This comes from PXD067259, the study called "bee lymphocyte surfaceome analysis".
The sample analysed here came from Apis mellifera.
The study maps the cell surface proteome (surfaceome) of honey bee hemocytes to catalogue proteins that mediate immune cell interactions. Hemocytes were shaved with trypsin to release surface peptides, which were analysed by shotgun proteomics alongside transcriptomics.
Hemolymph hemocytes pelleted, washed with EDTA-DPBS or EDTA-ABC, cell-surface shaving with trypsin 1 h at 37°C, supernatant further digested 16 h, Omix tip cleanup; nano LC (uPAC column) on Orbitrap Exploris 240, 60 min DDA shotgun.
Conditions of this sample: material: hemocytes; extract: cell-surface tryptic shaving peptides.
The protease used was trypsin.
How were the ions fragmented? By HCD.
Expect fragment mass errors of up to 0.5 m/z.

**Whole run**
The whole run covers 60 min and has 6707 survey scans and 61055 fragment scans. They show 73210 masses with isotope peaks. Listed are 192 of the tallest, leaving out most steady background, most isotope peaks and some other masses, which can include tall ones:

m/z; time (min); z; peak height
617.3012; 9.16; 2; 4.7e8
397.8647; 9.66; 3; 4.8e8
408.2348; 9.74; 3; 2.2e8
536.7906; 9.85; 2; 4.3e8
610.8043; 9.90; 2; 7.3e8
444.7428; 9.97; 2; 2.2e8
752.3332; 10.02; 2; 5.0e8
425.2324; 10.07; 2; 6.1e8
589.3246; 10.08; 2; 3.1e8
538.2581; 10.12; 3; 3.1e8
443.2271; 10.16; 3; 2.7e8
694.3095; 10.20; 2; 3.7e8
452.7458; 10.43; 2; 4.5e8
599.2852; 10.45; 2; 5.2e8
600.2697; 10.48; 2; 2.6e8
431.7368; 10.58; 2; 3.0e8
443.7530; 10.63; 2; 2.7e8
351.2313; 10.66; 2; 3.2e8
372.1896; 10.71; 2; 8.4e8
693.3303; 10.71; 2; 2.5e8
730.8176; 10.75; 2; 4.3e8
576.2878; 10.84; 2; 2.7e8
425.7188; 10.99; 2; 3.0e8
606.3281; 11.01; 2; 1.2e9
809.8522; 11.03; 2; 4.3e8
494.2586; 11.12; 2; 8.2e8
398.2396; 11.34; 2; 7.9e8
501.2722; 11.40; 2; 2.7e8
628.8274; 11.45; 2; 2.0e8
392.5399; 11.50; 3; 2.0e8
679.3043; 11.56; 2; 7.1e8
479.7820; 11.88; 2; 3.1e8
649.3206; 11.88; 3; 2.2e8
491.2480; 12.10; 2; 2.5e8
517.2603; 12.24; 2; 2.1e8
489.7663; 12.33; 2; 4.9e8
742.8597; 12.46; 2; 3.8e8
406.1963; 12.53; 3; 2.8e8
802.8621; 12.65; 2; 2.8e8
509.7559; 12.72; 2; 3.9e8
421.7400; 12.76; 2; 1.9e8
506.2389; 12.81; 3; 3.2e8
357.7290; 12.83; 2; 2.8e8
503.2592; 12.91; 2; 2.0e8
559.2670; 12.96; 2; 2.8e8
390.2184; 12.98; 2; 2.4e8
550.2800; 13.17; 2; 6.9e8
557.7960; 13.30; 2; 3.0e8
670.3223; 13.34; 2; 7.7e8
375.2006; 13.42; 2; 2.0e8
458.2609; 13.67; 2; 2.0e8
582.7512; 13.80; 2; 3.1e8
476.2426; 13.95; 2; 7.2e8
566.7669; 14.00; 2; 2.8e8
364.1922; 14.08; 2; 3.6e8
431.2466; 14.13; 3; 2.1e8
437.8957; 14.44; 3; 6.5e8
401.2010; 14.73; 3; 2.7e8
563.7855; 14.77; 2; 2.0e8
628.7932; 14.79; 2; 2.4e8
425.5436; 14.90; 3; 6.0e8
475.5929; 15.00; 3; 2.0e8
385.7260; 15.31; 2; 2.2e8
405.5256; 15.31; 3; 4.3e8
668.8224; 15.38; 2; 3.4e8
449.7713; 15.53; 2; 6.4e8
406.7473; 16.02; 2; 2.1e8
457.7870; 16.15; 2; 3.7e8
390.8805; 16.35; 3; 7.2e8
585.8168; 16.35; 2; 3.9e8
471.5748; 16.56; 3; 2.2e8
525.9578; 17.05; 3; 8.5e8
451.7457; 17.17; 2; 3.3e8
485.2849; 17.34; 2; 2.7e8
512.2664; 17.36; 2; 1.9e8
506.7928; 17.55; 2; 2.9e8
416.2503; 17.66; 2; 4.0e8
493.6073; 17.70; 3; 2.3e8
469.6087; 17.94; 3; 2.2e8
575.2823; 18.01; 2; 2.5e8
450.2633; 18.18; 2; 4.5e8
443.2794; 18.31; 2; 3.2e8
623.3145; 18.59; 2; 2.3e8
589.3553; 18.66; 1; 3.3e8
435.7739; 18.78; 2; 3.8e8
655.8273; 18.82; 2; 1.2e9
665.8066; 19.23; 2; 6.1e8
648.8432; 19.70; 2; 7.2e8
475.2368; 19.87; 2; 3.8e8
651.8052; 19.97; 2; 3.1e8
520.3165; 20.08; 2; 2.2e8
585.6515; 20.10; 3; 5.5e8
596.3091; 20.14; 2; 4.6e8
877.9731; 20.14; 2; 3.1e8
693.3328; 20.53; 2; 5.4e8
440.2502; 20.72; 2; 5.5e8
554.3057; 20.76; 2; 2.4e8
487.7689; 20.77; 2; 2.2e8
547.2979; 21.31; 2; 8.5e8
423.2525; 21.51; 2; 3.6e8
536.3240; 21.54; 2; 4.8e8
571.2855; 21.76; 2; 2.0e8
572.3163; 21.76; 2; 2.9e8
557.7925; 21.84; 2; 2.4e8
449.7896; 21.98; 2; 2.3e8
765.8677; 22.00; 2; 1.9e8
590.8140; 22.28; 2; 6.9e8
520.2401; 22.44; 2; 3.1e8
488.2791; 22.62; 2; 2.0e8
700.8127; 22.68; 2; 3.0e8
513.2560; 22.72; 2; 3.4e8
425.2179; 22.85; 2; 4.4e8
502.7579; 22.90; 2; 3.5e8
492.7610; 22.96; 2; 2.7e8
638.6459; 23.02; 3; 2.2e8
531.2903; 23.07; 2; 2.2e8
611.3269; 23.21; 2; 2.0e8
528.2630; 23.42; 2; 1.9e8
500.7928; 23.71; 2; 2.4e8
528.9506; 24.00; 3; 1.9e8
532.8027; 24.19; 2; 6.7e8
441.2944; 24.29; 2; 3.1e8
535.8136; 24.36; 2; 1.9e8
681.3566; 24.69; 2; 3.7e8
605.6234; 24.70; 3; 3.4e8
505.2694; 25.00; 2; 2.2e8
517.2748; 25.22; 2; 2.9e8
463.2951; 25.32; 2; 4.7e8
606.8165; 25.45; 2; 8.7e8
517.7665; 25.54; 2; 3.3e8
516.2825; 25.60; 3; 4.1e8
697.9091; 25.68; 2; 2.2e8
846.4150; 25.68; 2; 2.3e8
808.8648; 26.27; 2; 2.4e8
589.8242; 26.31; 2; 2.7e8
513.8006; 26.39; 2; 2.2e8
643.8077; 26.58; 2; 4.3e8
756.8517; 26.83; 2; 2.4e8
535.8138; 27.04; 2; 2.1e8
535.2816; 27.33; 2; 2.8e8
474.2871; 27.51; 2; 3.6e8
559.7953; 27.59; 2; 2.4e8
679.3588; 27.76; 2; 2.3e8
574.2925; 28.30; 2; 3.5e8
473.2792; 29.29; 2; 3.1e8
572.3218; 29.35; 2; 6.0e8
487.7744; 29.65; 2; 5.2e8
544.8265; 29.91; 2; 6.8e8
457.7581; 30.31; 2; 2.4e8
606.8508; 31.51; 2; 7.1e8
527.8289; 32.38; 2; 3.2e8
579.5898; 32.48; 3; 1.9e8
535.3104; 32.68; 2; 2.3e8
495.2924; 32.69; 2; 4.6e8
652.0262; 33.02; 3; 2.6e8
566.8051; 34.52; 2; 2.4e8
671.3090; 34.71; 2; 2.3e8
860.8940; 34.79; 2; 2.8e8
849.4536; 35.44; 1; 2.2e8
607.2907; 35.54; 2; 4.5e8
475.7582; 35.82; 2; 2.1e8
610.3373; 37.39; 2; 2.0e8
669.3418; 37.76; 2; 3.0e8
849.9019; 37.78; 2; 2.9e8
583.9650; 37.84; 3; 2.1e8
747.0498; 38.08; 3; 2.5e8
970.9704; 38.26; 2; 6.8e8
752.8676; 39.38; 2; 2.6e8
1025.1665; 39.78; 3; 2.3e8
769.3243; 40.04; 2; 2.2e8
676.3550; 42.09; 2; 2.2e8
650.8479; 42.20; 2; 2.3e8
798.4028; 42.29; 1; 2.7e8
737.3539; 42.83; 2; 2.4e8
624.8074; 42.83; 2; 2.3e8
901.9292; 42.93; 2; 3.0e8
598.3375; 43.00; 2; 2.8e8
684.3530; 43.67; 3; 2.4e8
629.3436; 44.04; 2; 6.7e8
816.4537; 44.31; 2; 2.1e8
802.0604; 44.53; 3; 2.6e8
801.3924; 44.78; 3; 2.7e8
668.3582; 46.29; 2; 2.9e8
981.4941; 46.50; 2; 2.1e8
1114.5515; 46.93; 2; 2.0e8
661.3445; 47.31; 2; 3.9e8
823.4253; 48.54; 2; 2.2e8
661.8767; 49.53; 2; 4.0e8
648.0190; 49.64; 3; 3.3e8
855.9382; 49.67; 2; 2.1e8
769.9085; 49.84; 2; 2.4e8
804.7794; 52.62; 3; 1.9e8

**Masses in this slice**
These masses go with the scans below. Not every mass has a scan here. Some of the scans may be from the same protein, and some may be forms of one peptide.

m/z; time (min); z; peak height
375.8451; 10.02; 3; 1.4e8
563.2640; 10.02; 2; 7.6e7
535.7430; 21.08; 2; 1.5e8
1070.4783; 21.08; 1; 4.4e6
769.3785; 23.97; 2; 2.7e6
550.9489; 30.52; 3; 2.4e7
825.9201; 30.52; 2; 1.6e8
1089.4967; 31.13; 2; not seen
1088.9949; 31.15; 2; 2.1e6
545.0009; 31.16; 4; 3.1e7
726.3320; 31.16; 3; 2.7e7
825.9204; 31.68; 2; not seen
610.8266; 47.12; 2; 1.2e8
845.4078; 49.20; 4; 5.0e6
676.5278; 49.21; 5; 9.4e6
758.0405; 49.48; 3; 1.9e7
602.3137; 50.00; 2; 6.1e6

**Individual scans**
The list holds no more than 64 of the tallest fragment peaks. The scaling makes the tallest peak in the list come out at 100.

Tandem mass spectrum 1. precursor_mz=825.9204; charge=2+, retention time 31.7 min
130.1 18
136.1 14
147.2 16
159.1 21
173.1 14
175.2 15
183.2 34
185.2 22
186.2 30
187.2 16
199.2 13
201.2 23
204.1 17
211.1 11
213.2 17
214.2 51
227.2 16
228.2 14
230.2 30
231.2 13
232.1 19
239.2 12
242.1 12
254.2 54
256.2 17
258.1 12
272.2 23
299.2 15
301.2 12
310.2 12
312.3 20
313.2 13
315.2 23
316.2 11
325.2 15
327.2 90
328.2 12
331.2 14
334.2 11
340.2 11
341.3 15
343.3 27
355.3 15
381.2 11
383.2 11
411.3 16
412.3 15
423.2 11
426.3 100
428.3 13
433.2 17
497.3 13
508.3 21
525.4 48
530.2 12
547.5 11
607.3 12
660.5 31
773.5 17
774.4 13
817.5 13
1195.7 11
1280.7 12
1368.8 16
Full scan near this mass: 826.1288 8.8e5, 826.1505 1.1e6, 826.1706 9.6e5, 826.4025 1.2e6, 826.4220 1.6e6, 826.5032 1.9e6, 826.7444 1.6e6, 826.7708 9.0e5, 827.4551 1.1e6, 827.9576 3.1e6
Identified fragments:
147.2	y1
204.1	y2
433.2	y4
660.5	y6
773.5	y7
497.3	y9(2+)
1195.7	y11
201.2	b2
272.2	b3
343.3	b4
130.1	y1-NH3
186.2	y2-H2O
301.2	y3-H2O
183.2	b2-H2O
254.2	b3-H2O
325.2	b4-H2O
173.1	a2
315.2	a4
428.3	a5
136.1	immonium Y
Best match: ISAAIDSGYILNNDGK, probability 99%
From: Hexamerin 70a (Hex70a, A0A8U0WQF3)

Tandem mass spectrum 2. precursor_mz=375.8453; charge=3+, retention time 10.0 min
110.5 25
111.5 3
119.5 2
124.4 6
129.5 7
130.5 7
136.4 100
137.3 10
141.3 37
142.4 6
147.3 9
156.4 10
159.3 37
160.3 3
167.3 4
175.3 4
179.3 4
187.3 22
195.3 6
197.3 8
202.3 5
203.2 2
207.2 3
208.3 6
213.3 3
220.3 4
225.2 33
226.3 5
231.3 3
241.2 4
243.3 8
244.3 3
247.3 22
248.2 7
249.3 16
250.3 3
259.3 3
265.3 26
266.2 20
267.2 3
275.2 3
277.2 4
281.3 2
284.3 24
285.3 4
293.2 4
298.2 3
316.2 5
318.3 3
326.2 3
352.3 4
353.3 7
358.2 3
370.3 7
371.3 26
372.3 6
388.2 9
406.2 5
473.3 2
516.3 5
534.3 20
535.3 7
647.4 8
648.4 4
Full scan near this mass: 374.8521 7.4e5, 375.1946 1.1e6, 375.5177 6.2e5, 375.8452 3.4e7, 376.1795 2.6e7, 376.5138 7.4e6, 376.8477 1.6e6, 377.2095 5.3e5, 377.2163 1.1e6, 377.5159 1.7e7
Identified fragments:
147.3	y1
284.3	y2
371.3	y3
534.3	y4
647.4	y5
187.3	b2
316.2	b3
353.3	y3-H2O
372.3	y3 M+1
535.3	y4 M+1
648.4	y5 M+1
Best match: GEEYLYSHK, probability 99%
From: Hexamerin 70a (Hex70a, A0A8U0WQF3)

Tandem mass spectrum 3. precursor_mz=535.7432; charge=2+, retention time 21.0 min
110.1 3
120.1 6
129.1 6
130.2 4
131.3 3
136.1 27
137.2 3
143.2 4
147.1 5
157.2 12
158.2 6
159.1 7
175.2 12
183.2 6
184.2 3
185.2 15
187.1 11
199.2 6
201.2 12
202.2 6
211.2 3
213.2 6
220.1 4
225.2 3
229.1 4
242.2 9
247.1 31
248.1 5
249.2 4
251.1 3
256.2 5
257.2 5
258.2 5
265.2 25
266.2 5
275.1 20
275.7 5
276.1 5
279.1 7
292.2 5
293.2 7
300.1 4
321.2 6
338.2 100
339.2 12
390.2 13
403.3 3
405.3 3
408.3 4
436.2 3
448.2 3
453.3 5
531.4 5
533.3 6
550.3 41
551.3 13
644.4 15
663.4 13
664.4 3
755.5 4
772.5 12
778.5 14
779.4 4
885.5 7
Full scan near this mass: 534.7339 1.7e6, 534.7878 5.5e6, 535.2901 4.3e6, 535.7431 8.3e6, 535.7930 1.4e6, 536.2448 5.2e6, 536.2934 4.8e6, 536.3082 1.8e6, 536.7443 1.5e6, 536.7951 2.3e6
Identified fragments:
175.2	y1
338.2	y2
453.3	y3
550.3	y4
275.7	y4(2+)
663.4	y5
778.5	y6
293.2	b2
408.3	b3
157.2	y1-H2O
321.2	y2-NH3
533.3	y4-NH3
275.1	b2-H2O
390.2	b3-H2O
265.2	a2
136.1	immonium Y
551.3	y4 M+1
664.4	y5 M+1
779.4	y6 M+1
Best match: EYDLPDYR, probability 99%
From: Hexamerin 70a (Hex70a, A0A8U0WQF3)

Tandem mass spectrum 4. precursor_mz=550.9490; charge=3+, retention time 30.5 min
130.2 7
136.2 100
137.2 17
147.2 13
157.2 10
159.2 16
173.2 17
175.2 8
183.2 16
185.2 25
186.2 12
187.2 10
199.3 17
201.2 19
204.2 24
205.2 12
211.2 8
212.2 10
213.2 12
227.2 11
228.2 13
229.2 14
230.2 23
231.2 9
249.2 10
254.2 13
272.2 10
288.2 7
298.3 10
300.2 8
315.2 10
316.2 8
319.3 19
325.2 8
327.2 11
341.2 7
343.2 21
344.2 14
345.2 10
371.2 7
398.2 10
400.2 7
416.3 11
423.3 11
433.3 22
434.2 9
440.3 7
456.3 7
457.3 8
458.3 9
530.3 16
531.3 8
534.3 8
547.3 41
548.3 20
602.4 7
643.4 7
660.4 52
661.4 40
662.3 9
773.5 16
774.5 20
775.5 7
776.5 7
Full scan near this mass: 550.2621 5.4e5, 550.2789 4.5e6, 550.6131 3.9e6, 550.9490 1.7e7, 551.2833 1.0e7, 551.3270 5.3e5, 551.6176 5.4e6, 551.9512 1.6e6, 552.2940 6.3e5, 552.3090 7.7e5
The same neutral mass as scan 1, in a different charge state. Shared peaks include scan 1's b2, b3, b4, y1, y2, y4, y6 and y7.
Identified fragments:
147.2	y1
204.2	y2
319.3	y3
433.3	y4
547.3	y5
660.4	y6
773.5	y7
201.2	b2
272.2	b3
343.2	b4
456.3	b5
130.2	y1-NH3
416.3	y4-NH3
530.3	y5-NH3
643.4	y6-NH3
183.2	b2-H2O
254.2	b3-H2O
325.2	b4-H2O
173.2	a2
315.2	a4
136.2	immonium Y
531.3	y5-NH3 M+1
548.3	y5 M+1
Best match: ISAAIDSGYILNNDGK, probability 99%
From: Hexamerin 70a (Hex70a, A0A8U0WQF3)

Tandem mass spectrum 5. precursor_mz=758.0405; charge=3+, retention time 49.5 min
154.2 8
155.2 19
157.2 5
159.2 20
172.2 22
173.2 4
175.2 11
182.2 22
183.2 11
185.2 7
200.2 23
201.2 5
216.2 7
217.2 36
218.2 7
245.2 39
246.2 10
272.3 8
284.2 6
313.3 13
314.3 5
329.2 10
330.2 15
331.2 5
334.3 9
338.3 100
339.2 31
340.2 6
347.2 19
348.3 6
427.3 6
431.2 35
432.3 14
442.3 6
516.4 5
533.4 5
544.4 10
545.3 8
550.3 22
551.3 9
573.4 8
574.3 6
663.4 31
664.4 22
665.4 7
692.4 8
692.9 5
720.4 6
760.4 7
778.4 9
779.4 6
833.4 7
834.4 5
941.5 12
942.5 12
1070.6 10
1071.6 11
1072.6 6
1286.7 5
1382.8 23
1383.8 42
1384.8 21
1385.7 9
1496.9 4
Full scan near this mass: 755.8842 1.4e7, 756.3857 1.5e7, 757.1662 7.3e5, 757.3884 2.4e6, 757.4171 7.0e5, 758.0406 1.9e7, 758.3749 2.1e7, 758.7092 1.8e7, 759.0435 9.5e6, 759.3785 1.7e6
Relative to scan 3, this peptide measures about 1201.63 Da heavier. The peaks in common include that scan's y1, y2, y4, y5 and y6.
Identified fragments:
175.2	y1
338.3	y2
550.3	y4
663.4	y5
778.4	y6
941.5	y7
1070.6	y8
1382.8	y11
200.2	b2
347.2	b3
157.2	y1-H2O
533.4	y4-NH3
182.2	b2-H2O
329.2	b3-H2O
330.2	b3-NH3
427.3	b4-NH3
573.4	b5-H2O
172.2	a2
159.2	immonium W
551.3	y4 M+1
779.4	y6 M+1
Best match: QAFPFWLPSKEYDLPDYR, probability 99%
From: Hexamerin 70a (Hex70a, A0A8U0WQF3)

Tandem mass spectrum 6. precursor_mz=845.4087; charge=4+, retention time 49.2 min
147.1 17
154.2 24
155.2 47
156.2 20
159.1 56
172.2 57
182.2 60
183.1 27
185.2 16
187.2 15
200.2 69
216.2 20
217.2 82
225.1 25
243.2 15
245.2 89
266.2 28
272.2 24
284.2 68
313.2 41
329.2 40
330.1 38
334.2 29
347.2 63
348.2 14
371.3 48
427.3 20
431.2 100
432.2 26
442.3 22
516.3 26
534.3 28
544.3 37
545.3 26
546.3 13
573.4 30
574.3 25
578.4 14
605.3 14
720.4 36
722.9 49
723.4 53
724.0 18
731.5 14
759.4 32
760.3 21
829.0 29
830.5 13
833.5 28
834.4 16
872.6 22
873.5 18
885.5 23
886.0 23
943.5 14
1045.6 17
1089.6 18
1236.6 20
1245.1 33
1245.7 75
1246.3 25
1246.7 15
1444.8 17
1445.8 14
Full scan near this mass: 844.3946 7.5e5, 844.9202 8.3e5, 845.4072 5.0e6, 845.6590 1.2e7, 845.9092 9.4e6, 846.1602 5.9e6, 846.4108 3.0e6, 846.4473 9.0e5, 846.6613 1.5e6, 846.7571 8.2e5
Compared with scan 5, the neutral mass is about 1106.51 Da heavier. Shared peaks include that scan's b2 and b3. Moved by the same mass: scan 5's y2 to 1444.8 (y11 here).
Identified fragments:
147.1	y1
284.2	y2
371.3	y3
534.3	y4
1444.8	y11
722.9	y11(2+)
829.0	y13(2+)
885.5	y14(2+)
1245.1	y20(2+)
830.5	y20(3+)
200.2	b2
347.2	b3
266.2	y2-H2O
516.3	y4-H2O
182.2	b2-H2O
329.2	b3-H2O
427.3	b4-NH3
573.4	b5-H2O
759.4	b6-H2O
872.6	b7-H2O
172.2	a2
159.1	immonium W
760.3	b6-H2O M+1
1445.8	y11 M+1
Best match: QAFPFWLPSKEYDLPDYRGEEYLYSHK, probability 90%
From: Hexamerin 70a (Hex70a, A0A8U0WQF3)

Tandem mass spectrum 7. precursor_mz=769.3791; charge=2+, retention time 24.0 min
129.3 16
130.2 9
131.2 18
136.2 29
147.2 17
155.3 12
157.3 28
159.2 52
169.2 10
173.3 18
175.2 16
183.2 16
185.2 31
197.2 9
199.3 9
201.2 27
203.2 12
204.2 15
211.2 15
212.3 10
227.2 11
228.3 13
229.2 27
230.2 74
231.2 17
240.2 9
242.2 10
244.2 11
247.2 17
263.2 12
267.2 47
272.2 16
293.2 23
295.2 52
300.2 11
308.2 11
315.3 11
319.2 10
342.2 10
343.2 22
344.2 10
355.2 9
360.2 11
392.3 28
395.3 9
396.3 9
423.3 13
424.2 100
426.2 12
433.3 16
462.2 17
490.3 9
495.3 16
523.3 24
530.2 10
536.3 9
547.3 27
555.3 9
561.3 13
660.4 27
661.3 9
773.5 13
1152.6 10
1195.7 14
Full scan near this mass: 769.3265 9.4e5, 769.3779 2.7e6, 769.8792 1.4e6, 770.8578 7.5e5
Compared with scan 4, this peptide measures about 113.08 Da lighter. Shared peaks include that scan's y1, y2, y3, y4, y5, y6 and y7. Shifted by that mass: that scan's b3 to 159.2 (b2 here), b4 to 230.2 (b3 here), b5 to 343.2 (b4 here).
Identified fragments:
147.2	y1
204.2	y2
319.2	y3
433.3	y4
547.3	y5
660.4	y6
773.5	y7
1195.7	y11
159.2	b2
230.2	b3
343.2	b4
129.3	y1-H2O
131.2	a2
315.3	a4
136.2	immonium Y
661.3	y6 M+1
Best match: SAAIDSGYILNNDGK, probability 99%
From: Hexamerin 70a (Hex70a, A0A8U0WQF3)

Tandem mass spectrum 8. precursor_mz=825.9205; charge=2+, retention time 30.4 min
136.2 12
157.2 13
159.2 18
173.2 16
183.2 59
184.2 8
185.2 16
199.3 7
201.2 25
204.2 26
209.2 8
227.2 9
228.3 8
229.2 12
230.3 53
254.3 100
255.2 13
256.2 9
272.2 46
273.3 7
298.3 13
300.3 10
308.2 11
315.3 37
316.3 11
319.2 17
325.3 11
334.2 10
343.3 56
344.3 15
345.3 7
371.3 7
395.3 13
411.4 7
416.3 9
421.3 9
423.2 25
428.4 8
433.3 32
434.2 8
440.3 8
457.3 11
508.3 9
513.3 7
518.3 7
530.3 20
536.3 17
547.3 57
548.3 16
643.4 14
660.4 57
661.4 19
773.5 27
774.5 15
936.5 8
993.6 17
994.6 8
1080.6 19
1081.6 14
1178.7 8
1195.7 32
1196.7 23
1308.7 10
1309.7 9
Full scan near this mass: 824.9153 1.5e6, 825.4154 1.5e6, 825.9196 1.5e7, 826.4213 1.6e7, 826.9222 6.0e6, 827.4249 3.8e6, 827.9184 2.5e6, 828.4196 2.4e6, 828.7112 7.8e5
The same precursor as scan 1. Shared peaks include scan 1's b2, b3, b4, y2, y4, y6, y7 and y11.
Identified fragments:
204.2	y2
319.2	y3
433.3	y4
547.3	y5
660.4	y6
773.5	y7
936.5	y8
993.6	y9
1080.6	y10
1195.7	y11
1308.7	y12
201.2	b2
272.2	b3
343.3	b4
416.3	y4-NH3
530.3	y5-NH3
643.4	y6-NH3
183.2	b2-H2O
254.3	b3-H2O
325.3	b4-H2O
173.2	a2
315.3	a4
428.4	a5
136.2	immonium Y
434.2	y4 M+1
548.3	y5 M+1
661.4	y6 M+1
774.5	y7 M+1
994.6	y9 M+1
1081.6	y10 M+1
1196.7	y11 M+1
1309.7	y12 M+1
Best match: ISAAIDSGYILNNDGK, probability 99%
From: Hexamerin 70a (Hex70a, A0A8U0WQF3)

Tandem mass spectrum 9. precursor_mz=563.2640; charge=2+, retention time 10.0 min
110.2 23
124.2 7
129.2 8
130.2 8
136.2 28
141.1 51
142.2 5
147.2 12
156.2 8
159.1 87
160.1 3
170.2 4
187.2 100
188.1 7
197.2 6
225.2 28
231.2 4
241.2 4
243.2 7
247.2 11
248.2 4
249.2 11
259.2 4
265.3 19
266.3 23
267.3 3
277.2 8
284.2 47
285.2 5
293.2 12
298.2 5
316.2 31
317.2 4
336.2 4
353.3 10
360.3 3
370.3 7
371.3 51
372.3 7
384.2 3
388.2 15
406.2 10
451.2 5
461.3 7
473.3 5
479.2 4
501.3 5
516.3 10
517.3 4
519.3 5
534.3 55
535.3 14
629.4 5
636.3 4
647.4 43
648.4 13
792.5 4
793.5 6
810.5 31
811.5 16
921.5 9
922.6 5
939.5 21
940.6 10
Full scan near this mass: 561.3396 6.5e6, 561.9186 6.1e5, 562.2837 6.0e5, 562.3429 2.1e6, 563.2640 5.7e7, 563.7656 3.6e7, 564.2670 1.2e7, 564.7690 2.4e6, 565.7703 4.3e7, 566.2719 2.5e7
Same neutral mass as scan 2, at another charge and at about the same time. Shared peaks include scan 2's b2, b3, y1, y2, y3, y4 and y5.
Identified fragments:
147.2	y1
284.2	y2
371.3	y3
534.3	y4
647.4	y5
810.5	y6
939.5	y7
187.2	b2
316.2	b3
479.2	b4
129.2	y1-H2O
130.2	y1-NH3
266.3	y2-H2O
353.3	y3-H2O
516.3	y4-H2O
629.4	y5-H2O
792.5	y6-H2O
793.5	y6-NH3
921.5	y7-H2O
170.2	b2-NH3
298.2	b3-H2O
159.1	a2
451.2	a4
110.2	immonium H
136.2	immonium Y
372.3	y3 M+1
535.3	y4 M+1
648.4	y5 M+1
811.5	y6 M+1
940.6	y7 M+1
Best match: GEEYLYSHK, probability 99%
From: Hexamerin 70a (Hex70a, A0A8U0WQF3)

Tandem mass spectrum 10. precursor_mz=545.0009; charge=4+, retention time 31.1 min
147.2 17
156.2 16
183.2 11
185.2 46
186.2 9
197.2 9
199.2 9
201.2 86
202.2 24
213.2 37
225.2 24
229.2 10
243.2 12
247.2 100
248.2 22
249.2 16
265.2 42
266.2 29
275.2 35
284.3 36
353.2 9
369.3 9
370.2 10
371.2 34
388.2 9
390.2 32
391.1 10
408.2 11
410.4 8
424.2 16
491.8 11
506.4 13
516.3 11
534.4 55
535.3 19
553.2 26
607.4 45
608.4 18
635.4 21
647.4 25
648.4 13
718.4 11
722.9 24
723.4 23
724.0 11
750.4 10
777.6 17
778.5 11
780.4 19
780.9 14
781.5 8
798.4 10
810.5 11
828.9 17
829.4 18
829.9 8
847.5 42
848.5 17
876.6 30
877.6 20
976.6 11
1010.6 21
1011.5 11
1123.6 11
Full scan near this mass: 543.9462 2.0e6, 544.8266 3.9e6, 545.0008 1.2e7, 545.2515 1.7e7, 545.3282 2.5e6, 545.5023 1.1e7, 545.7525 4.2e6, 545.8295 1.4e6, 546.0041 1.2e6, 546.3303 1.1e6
Compared with scan 2, this peptide measures about 1051.46 Da heavier. Recurring here: that scan's y1, y2, y3, y4 and y5.
Identified fragments:
147.2	y1
284.3	y2
371.2	y3
534.4	y4
647.4	y5
810.5	y6
722.9	y11(2+)
780.4	y12(2+)
828.9	y13(2+)
553.2	y13(3+)
408.2	b3
353.2	y3-H2O
516.3	y4-H2O
275.2	b2-H2O
390.2	b3-H2O
265.2	a2
391.1	b3-H2O M+1
535.3	y4 M+1
648.4	y5 M+1
Best match: EYDLPDYRGEEYLYSHK, probability 99%
From: Hexamerin 70a (Hex70a, A0A8U0WQF3)

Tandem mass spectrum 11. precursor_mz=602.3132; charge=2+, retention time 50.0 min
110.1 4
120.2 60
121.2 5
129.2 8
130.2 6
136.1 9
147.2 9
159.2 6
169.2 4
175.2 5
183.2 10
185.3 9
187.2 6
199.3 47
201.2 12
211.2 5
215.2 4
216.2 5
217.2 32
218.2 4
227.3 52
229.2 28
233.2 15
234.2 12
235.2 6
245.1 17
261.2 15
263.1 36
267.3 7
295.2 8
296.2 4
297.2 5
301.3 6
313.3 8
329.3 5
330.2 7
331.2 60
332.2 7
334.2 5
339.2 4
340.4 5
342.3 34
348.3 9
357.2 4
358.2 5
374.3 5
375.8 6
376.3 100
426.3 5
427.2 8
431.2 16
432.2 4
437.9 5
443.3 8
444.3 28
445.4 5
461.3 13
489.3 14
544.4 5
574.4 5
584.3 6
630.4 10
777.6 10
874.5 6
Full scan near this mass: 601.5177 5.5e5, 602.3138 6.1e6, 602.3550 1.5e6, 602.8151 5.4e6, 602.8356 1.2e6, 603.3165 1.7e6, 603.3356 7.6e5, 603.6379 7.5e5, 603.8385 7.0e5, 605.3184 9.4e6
Identified fragments:
147.2	y1
234.2	y2
331.2	y3
444.3	y4
630.4	y5
777.6	y6
874.5	y7
437.9	y7(2+)
183.2	b2
330.2	b3
427.2	b4
574.4	b5
129.2	y1-H2O
216.2	y2-H2O
217.2	y2-NH3
426.3	y4-H2O
313.3	y3-H2O or b3-NH3
120.2	immonium F
159.2	immonium W
445.4	y4 M+1
Best match: [Gln->pyro-Glu]-QAFPFWLPSK, probability 99%
From: Hexamerin 70a (Hex70a, A0A8U0WQF3)

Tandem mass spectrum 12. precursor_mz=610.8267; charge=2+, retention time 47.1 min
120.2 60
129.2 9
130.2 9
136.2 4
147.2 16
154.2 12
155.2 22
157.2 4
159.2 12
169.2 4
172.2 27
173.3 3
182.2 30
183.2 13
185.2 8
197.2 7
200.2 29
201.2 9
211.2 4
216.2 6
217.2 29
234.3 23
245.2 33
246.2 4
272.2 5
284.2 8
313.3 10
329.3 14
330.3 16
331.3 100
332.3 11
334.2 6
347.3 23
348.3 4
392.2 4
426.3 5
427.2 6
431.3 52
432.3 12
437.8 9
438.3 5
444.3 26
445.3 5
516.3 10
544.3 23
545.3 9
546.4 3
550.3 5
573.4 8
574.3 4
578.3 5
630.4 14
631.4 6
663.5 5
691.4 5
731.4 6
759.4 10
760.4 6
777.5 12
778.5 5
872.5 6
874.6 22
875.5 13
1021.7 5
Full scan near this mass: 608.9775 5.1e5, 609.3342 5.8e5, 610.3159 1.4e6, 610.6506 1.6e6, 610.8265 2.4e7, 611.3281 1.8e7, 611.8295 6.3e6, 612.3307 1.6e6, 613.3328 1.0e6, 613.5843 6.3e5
Against scan 11, this peptide measures about 17.03 Da heavier. Shared peaks include scan 11's y1, y2, y3, y5, y6, y7 and y7(2+). Shifted by that mass: scan 11's b2 to 200.2, b3 to 347.3.
Identified fragments:
147.2	y1
234.3	y2
331.3	y3
630.4	y5
777.5	y6
874.6	y7
437.8	y7(2+)
1021.7	y8
200.2	b2
347.3	b3
129.2	y1-H2O
130.2	y1-NH3
216.2	y2-H2O
217.2	y2-NH3
313.3	y3-H2O
182.2	b2-H2O
329.3	b3-H2O
330.3	b3-NH3
427.2	b4-NH3
573.4	b5-H2O
759.4	b6-H2O
872.5	b7-H2O
172.2	a2
444.3	b4 or y4
120.2	immonium F
159.2	immonium W
631.4	y5 M+1
778.5	y6 M+1
875.5	y7 M+1
Best match: QAFPFWLPSK, probability 99%
From: Hexamerin 70a (Hex70a, A0A8U0WQF3)

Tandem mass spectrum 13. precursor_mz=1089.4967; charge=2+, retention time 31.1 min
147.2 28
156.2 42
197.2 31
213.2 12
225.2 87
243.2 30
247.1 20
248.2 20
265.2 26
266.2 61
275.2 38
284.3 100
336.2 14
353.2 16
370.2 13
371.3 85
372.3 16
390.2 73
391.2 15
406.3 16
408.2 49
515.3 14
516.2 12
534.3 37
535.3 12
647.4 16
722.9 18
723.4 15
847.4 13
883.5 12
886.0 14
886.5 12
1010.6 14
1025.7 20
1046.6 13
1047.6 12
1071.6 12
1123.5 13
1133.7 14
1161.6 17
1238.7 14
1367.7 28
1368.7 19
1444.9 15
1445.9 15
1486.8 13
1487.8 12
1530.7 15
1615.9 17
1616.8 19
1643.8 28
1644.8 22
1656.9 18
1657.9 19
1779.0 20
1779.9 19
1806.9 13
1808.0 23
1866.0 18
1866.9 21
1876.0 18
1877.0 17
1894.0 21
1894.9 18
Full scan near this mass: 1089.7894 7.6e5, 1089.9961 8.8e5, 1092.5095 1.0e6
Identified fragments:
147.2	y1
284.3	y2
371.3	y3
534.3	y4
647.4	y5
1444.9	y11
722.9	y11(2+)
1656.9	y13
408.2	b3
1238.7	b10
1367.7	b11
1530.7	b12
1643.8	b13
1806.9	b14
1894.0	b15
266.2	y2-H2O
353.2	y3-H2O
275.2	b2-H2O
390.2	b3-H2O
1876.0	b15-H2O
265.2	a2
1866.0	a15
372.3	y3 M+1
391.2	b3-H2O M+1
535.3	y4 M+1
1368.7	b11 M+1
1445.9	y11 M+1
1644.8	b13 M+1
1657.9	y13 M+1
1877.0	b15-H2O M+1
1894.9	b15 M+1
Best match: EYDLPDYRGEEYLYSHK isolated at M+1, probability 99%
From: Hexamerin 70a (Hex70a, A0A8U0WQF3)

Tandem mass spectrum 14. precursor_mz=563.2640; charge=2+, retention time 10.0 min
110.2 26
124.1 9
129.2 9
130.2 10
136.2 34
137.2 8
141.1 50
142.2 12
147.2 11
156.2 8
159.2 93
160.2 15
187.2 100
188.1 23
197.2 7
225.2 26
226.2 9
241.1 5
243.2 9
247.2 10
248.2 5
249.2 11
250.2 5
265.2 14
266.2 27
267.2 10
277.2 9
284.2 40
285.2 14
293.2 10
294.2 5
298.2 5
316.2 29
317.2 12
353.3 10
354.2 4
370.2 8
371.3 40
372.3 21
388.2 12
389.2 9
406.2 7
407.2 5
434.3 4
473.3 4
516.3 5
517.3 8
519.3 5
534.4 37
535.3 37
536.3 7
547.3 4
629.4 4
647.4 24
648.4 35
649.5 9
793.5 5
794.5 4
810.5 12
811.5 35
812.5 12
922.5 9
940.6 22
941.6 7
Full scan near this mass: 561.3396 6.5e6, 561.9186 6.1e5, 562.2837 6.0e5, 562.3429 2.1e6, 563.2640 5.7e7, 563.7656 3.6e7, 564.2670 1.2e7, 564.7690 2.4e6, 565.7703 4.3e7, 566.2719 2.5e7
The same precursor as scan 9 and at about the same time. Recurring here: that scan's b2, b3, y1, y2, y3, y4, y5 and y6.
Identified fragments:
147.2	y1
284.2	y2
371.3	y3
534.4	y4
647.4	y5
810.5	y6
187.2	b2
316.2	b3
129.2	y1-H2O
130.2	y1-NH3
266.2	y2-H2O
353.3	y3-H2O
516.3	y4-H2O
517.3	y4-NH3
629.4	y5-H2O
793.5	y6-NH3
922.5	y7-NH3
298.2	b3-H2O
159.2	a2
110.2	immonium H
136.2	immonium Y
Best match: GEEYLYSHK, probability 99%
From: Hexamerin 70a (Hex70a, A0A8U0WQF3)

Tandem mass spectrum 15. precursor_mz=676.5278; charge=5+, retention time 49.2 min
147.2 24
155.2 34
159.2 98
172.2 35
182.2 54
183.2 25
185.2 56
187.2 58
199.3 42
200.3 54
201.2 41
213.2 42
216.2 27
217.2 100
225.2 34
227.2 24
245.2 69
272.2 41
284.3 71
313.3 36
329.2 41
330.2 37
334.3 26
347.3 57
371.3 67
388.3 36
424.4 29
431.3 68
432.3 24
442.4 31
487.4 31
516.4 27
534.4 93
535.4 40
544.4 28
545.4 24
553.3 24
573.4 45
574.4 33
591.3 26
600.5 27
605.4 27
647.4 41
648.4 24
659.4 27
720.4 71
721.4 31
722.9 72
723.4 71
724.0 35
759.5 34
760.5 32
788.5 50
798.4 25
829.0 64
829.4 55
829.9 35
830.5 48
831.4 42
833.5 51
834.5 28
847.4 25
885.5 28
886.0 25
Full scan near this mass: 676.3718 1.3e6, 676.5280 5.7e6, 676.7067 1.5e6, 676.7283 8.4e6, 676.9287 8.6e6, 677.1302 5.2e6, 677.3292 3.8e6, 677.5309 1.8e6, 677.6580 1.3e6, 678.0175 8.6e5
Same neutral mass as scan 6, in a different charge state and at about the same time. Recurring here: scan 6's b3, y1, y2, y3, y4, y13(2+) and y14(2+).
Identified fragments:
147.2	y1
284.3	y2
371.3	y3
534.4	y4
647.4	y5
829.0	y13(2+)
553.3	y13(3+)
885.5	y14(2+)
798.4	y19(3+)
347.3	b3
591.3	b5
516.4	y4-H2O
172.2	a2
159.2	immonium W
535.4	y4 M+1
Best match: QAFPFWLPSKEYDLPDYRGEEYLYSHK, probability 99%
From: Hexamerin 70a (Hex70a, A0A8U0WQF3)

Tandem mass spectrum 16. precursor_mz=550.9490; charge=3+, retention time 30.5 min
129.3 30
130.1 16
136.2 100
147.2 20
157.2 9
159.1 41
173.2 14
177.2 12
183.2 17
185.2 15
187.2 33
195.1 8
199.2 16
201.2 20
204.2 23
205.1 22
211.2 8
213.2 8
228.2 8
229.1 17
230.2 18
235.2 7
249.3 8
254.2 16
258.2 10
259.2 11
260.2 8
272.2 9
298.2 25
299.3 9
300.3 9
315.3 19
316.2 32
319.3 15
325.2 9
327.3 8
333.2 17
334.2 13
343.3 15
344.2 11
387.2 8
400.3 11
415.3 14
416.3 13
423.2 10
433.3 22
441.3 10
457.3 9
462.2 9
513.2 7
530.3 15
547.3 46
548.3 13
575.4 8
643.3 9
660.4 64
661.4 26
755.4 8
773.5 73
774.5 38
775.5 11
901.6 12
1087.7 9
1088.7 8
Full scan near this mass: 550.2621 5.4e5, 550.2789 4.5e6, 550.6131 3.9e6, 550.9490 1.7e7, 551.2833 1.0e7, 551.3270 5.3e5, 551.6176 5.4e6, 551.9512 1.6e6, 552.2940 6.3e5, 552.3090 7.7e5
The same precursor as scan 4 and at about the same time. Shared peaks include that scan's b4, y1, y2, y3, y4, y5, y6 and y7.
Identified fragments:
147.2	y1
204.2	y2
319.3	y3
433.3	y4
547.3	y5
660.4	y6
773.5	y7
387.2	y7(2+)
201.2	b2
272.2	b3
343.3	b4
129.3	y1-H2O
187.2	y2-NH3
415.3	y4-H2O
530.3	y5-NH3
183.2	b2-H2O
254.2	b3-H2O
173.2	a2
315.3	a4
136.2	immonium Y
548.3	y5 M+1
661.4	y6 M+1
774.5	y7 M+1
Best match: ISAAIDSGYILNNDGK, probability 99%
From: Hexamerin 70a (Hex70a, A0A8U0WQF3)

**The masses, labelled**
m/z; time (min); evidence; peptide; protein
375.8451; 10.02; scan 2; GEEYLYSHK; Hex70a
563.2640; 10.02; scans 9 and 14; GEEYLYSHK; Hex70a
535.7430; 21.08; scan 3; EYDLPDYR; Hex70a
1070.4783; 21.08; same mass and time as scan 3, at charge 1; EYDLPDYR; Hex70a
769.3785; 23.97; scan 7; SAAIDSGYILNNDGK; Hex70a
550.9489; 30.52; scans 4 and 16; ISAAIDSGYILNNDGK; Hex70a
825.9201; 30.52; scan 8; ISAAIDSGYILNNDGK; Hex70a
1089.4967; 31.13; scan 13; EYDLPDYRGEEYLYSHK isolated at M+1; Hex70a
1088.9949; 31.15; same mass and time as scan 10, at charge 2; EYDLPDYRGEEYLYSHK; Hex70a
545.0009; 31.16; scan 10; EYDLPDYRGEEYLYSHK; Hex70a
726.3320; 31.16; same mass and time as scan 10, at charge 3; EYDLPDYRGEEYLYSHK; Hex70a
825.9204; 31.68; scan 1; ISAAIDSGYILNNDGK; Hex70a
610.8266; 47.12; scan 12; QAFPFWLPSK; Hex70a
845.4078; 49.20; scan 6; QAFPFWLPSKEYDLPDYRGEEYLYSHK; Hex70a
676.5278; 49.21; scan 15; QAFPFWLPSKEYDLPDYRGEEYLYSHK; Hex70a
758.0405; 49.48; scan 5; QAFPFWLPSKEYDLPDYR; Hex70a
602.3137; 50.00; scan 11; [Gln->pyro-Glu]-QAFPFWLPSK; Hex70a

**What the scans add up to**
- Scans 1, 2, 3, 4, 5, 6, 7, 8, 9, 10, 11, 12, 13, 14, 15 and 16: 8 peptides of Hexamerin 70a (Hex70a, A0A8U0WQF3). These scans cover residues 238-264 and 334-349 of its 684 residues.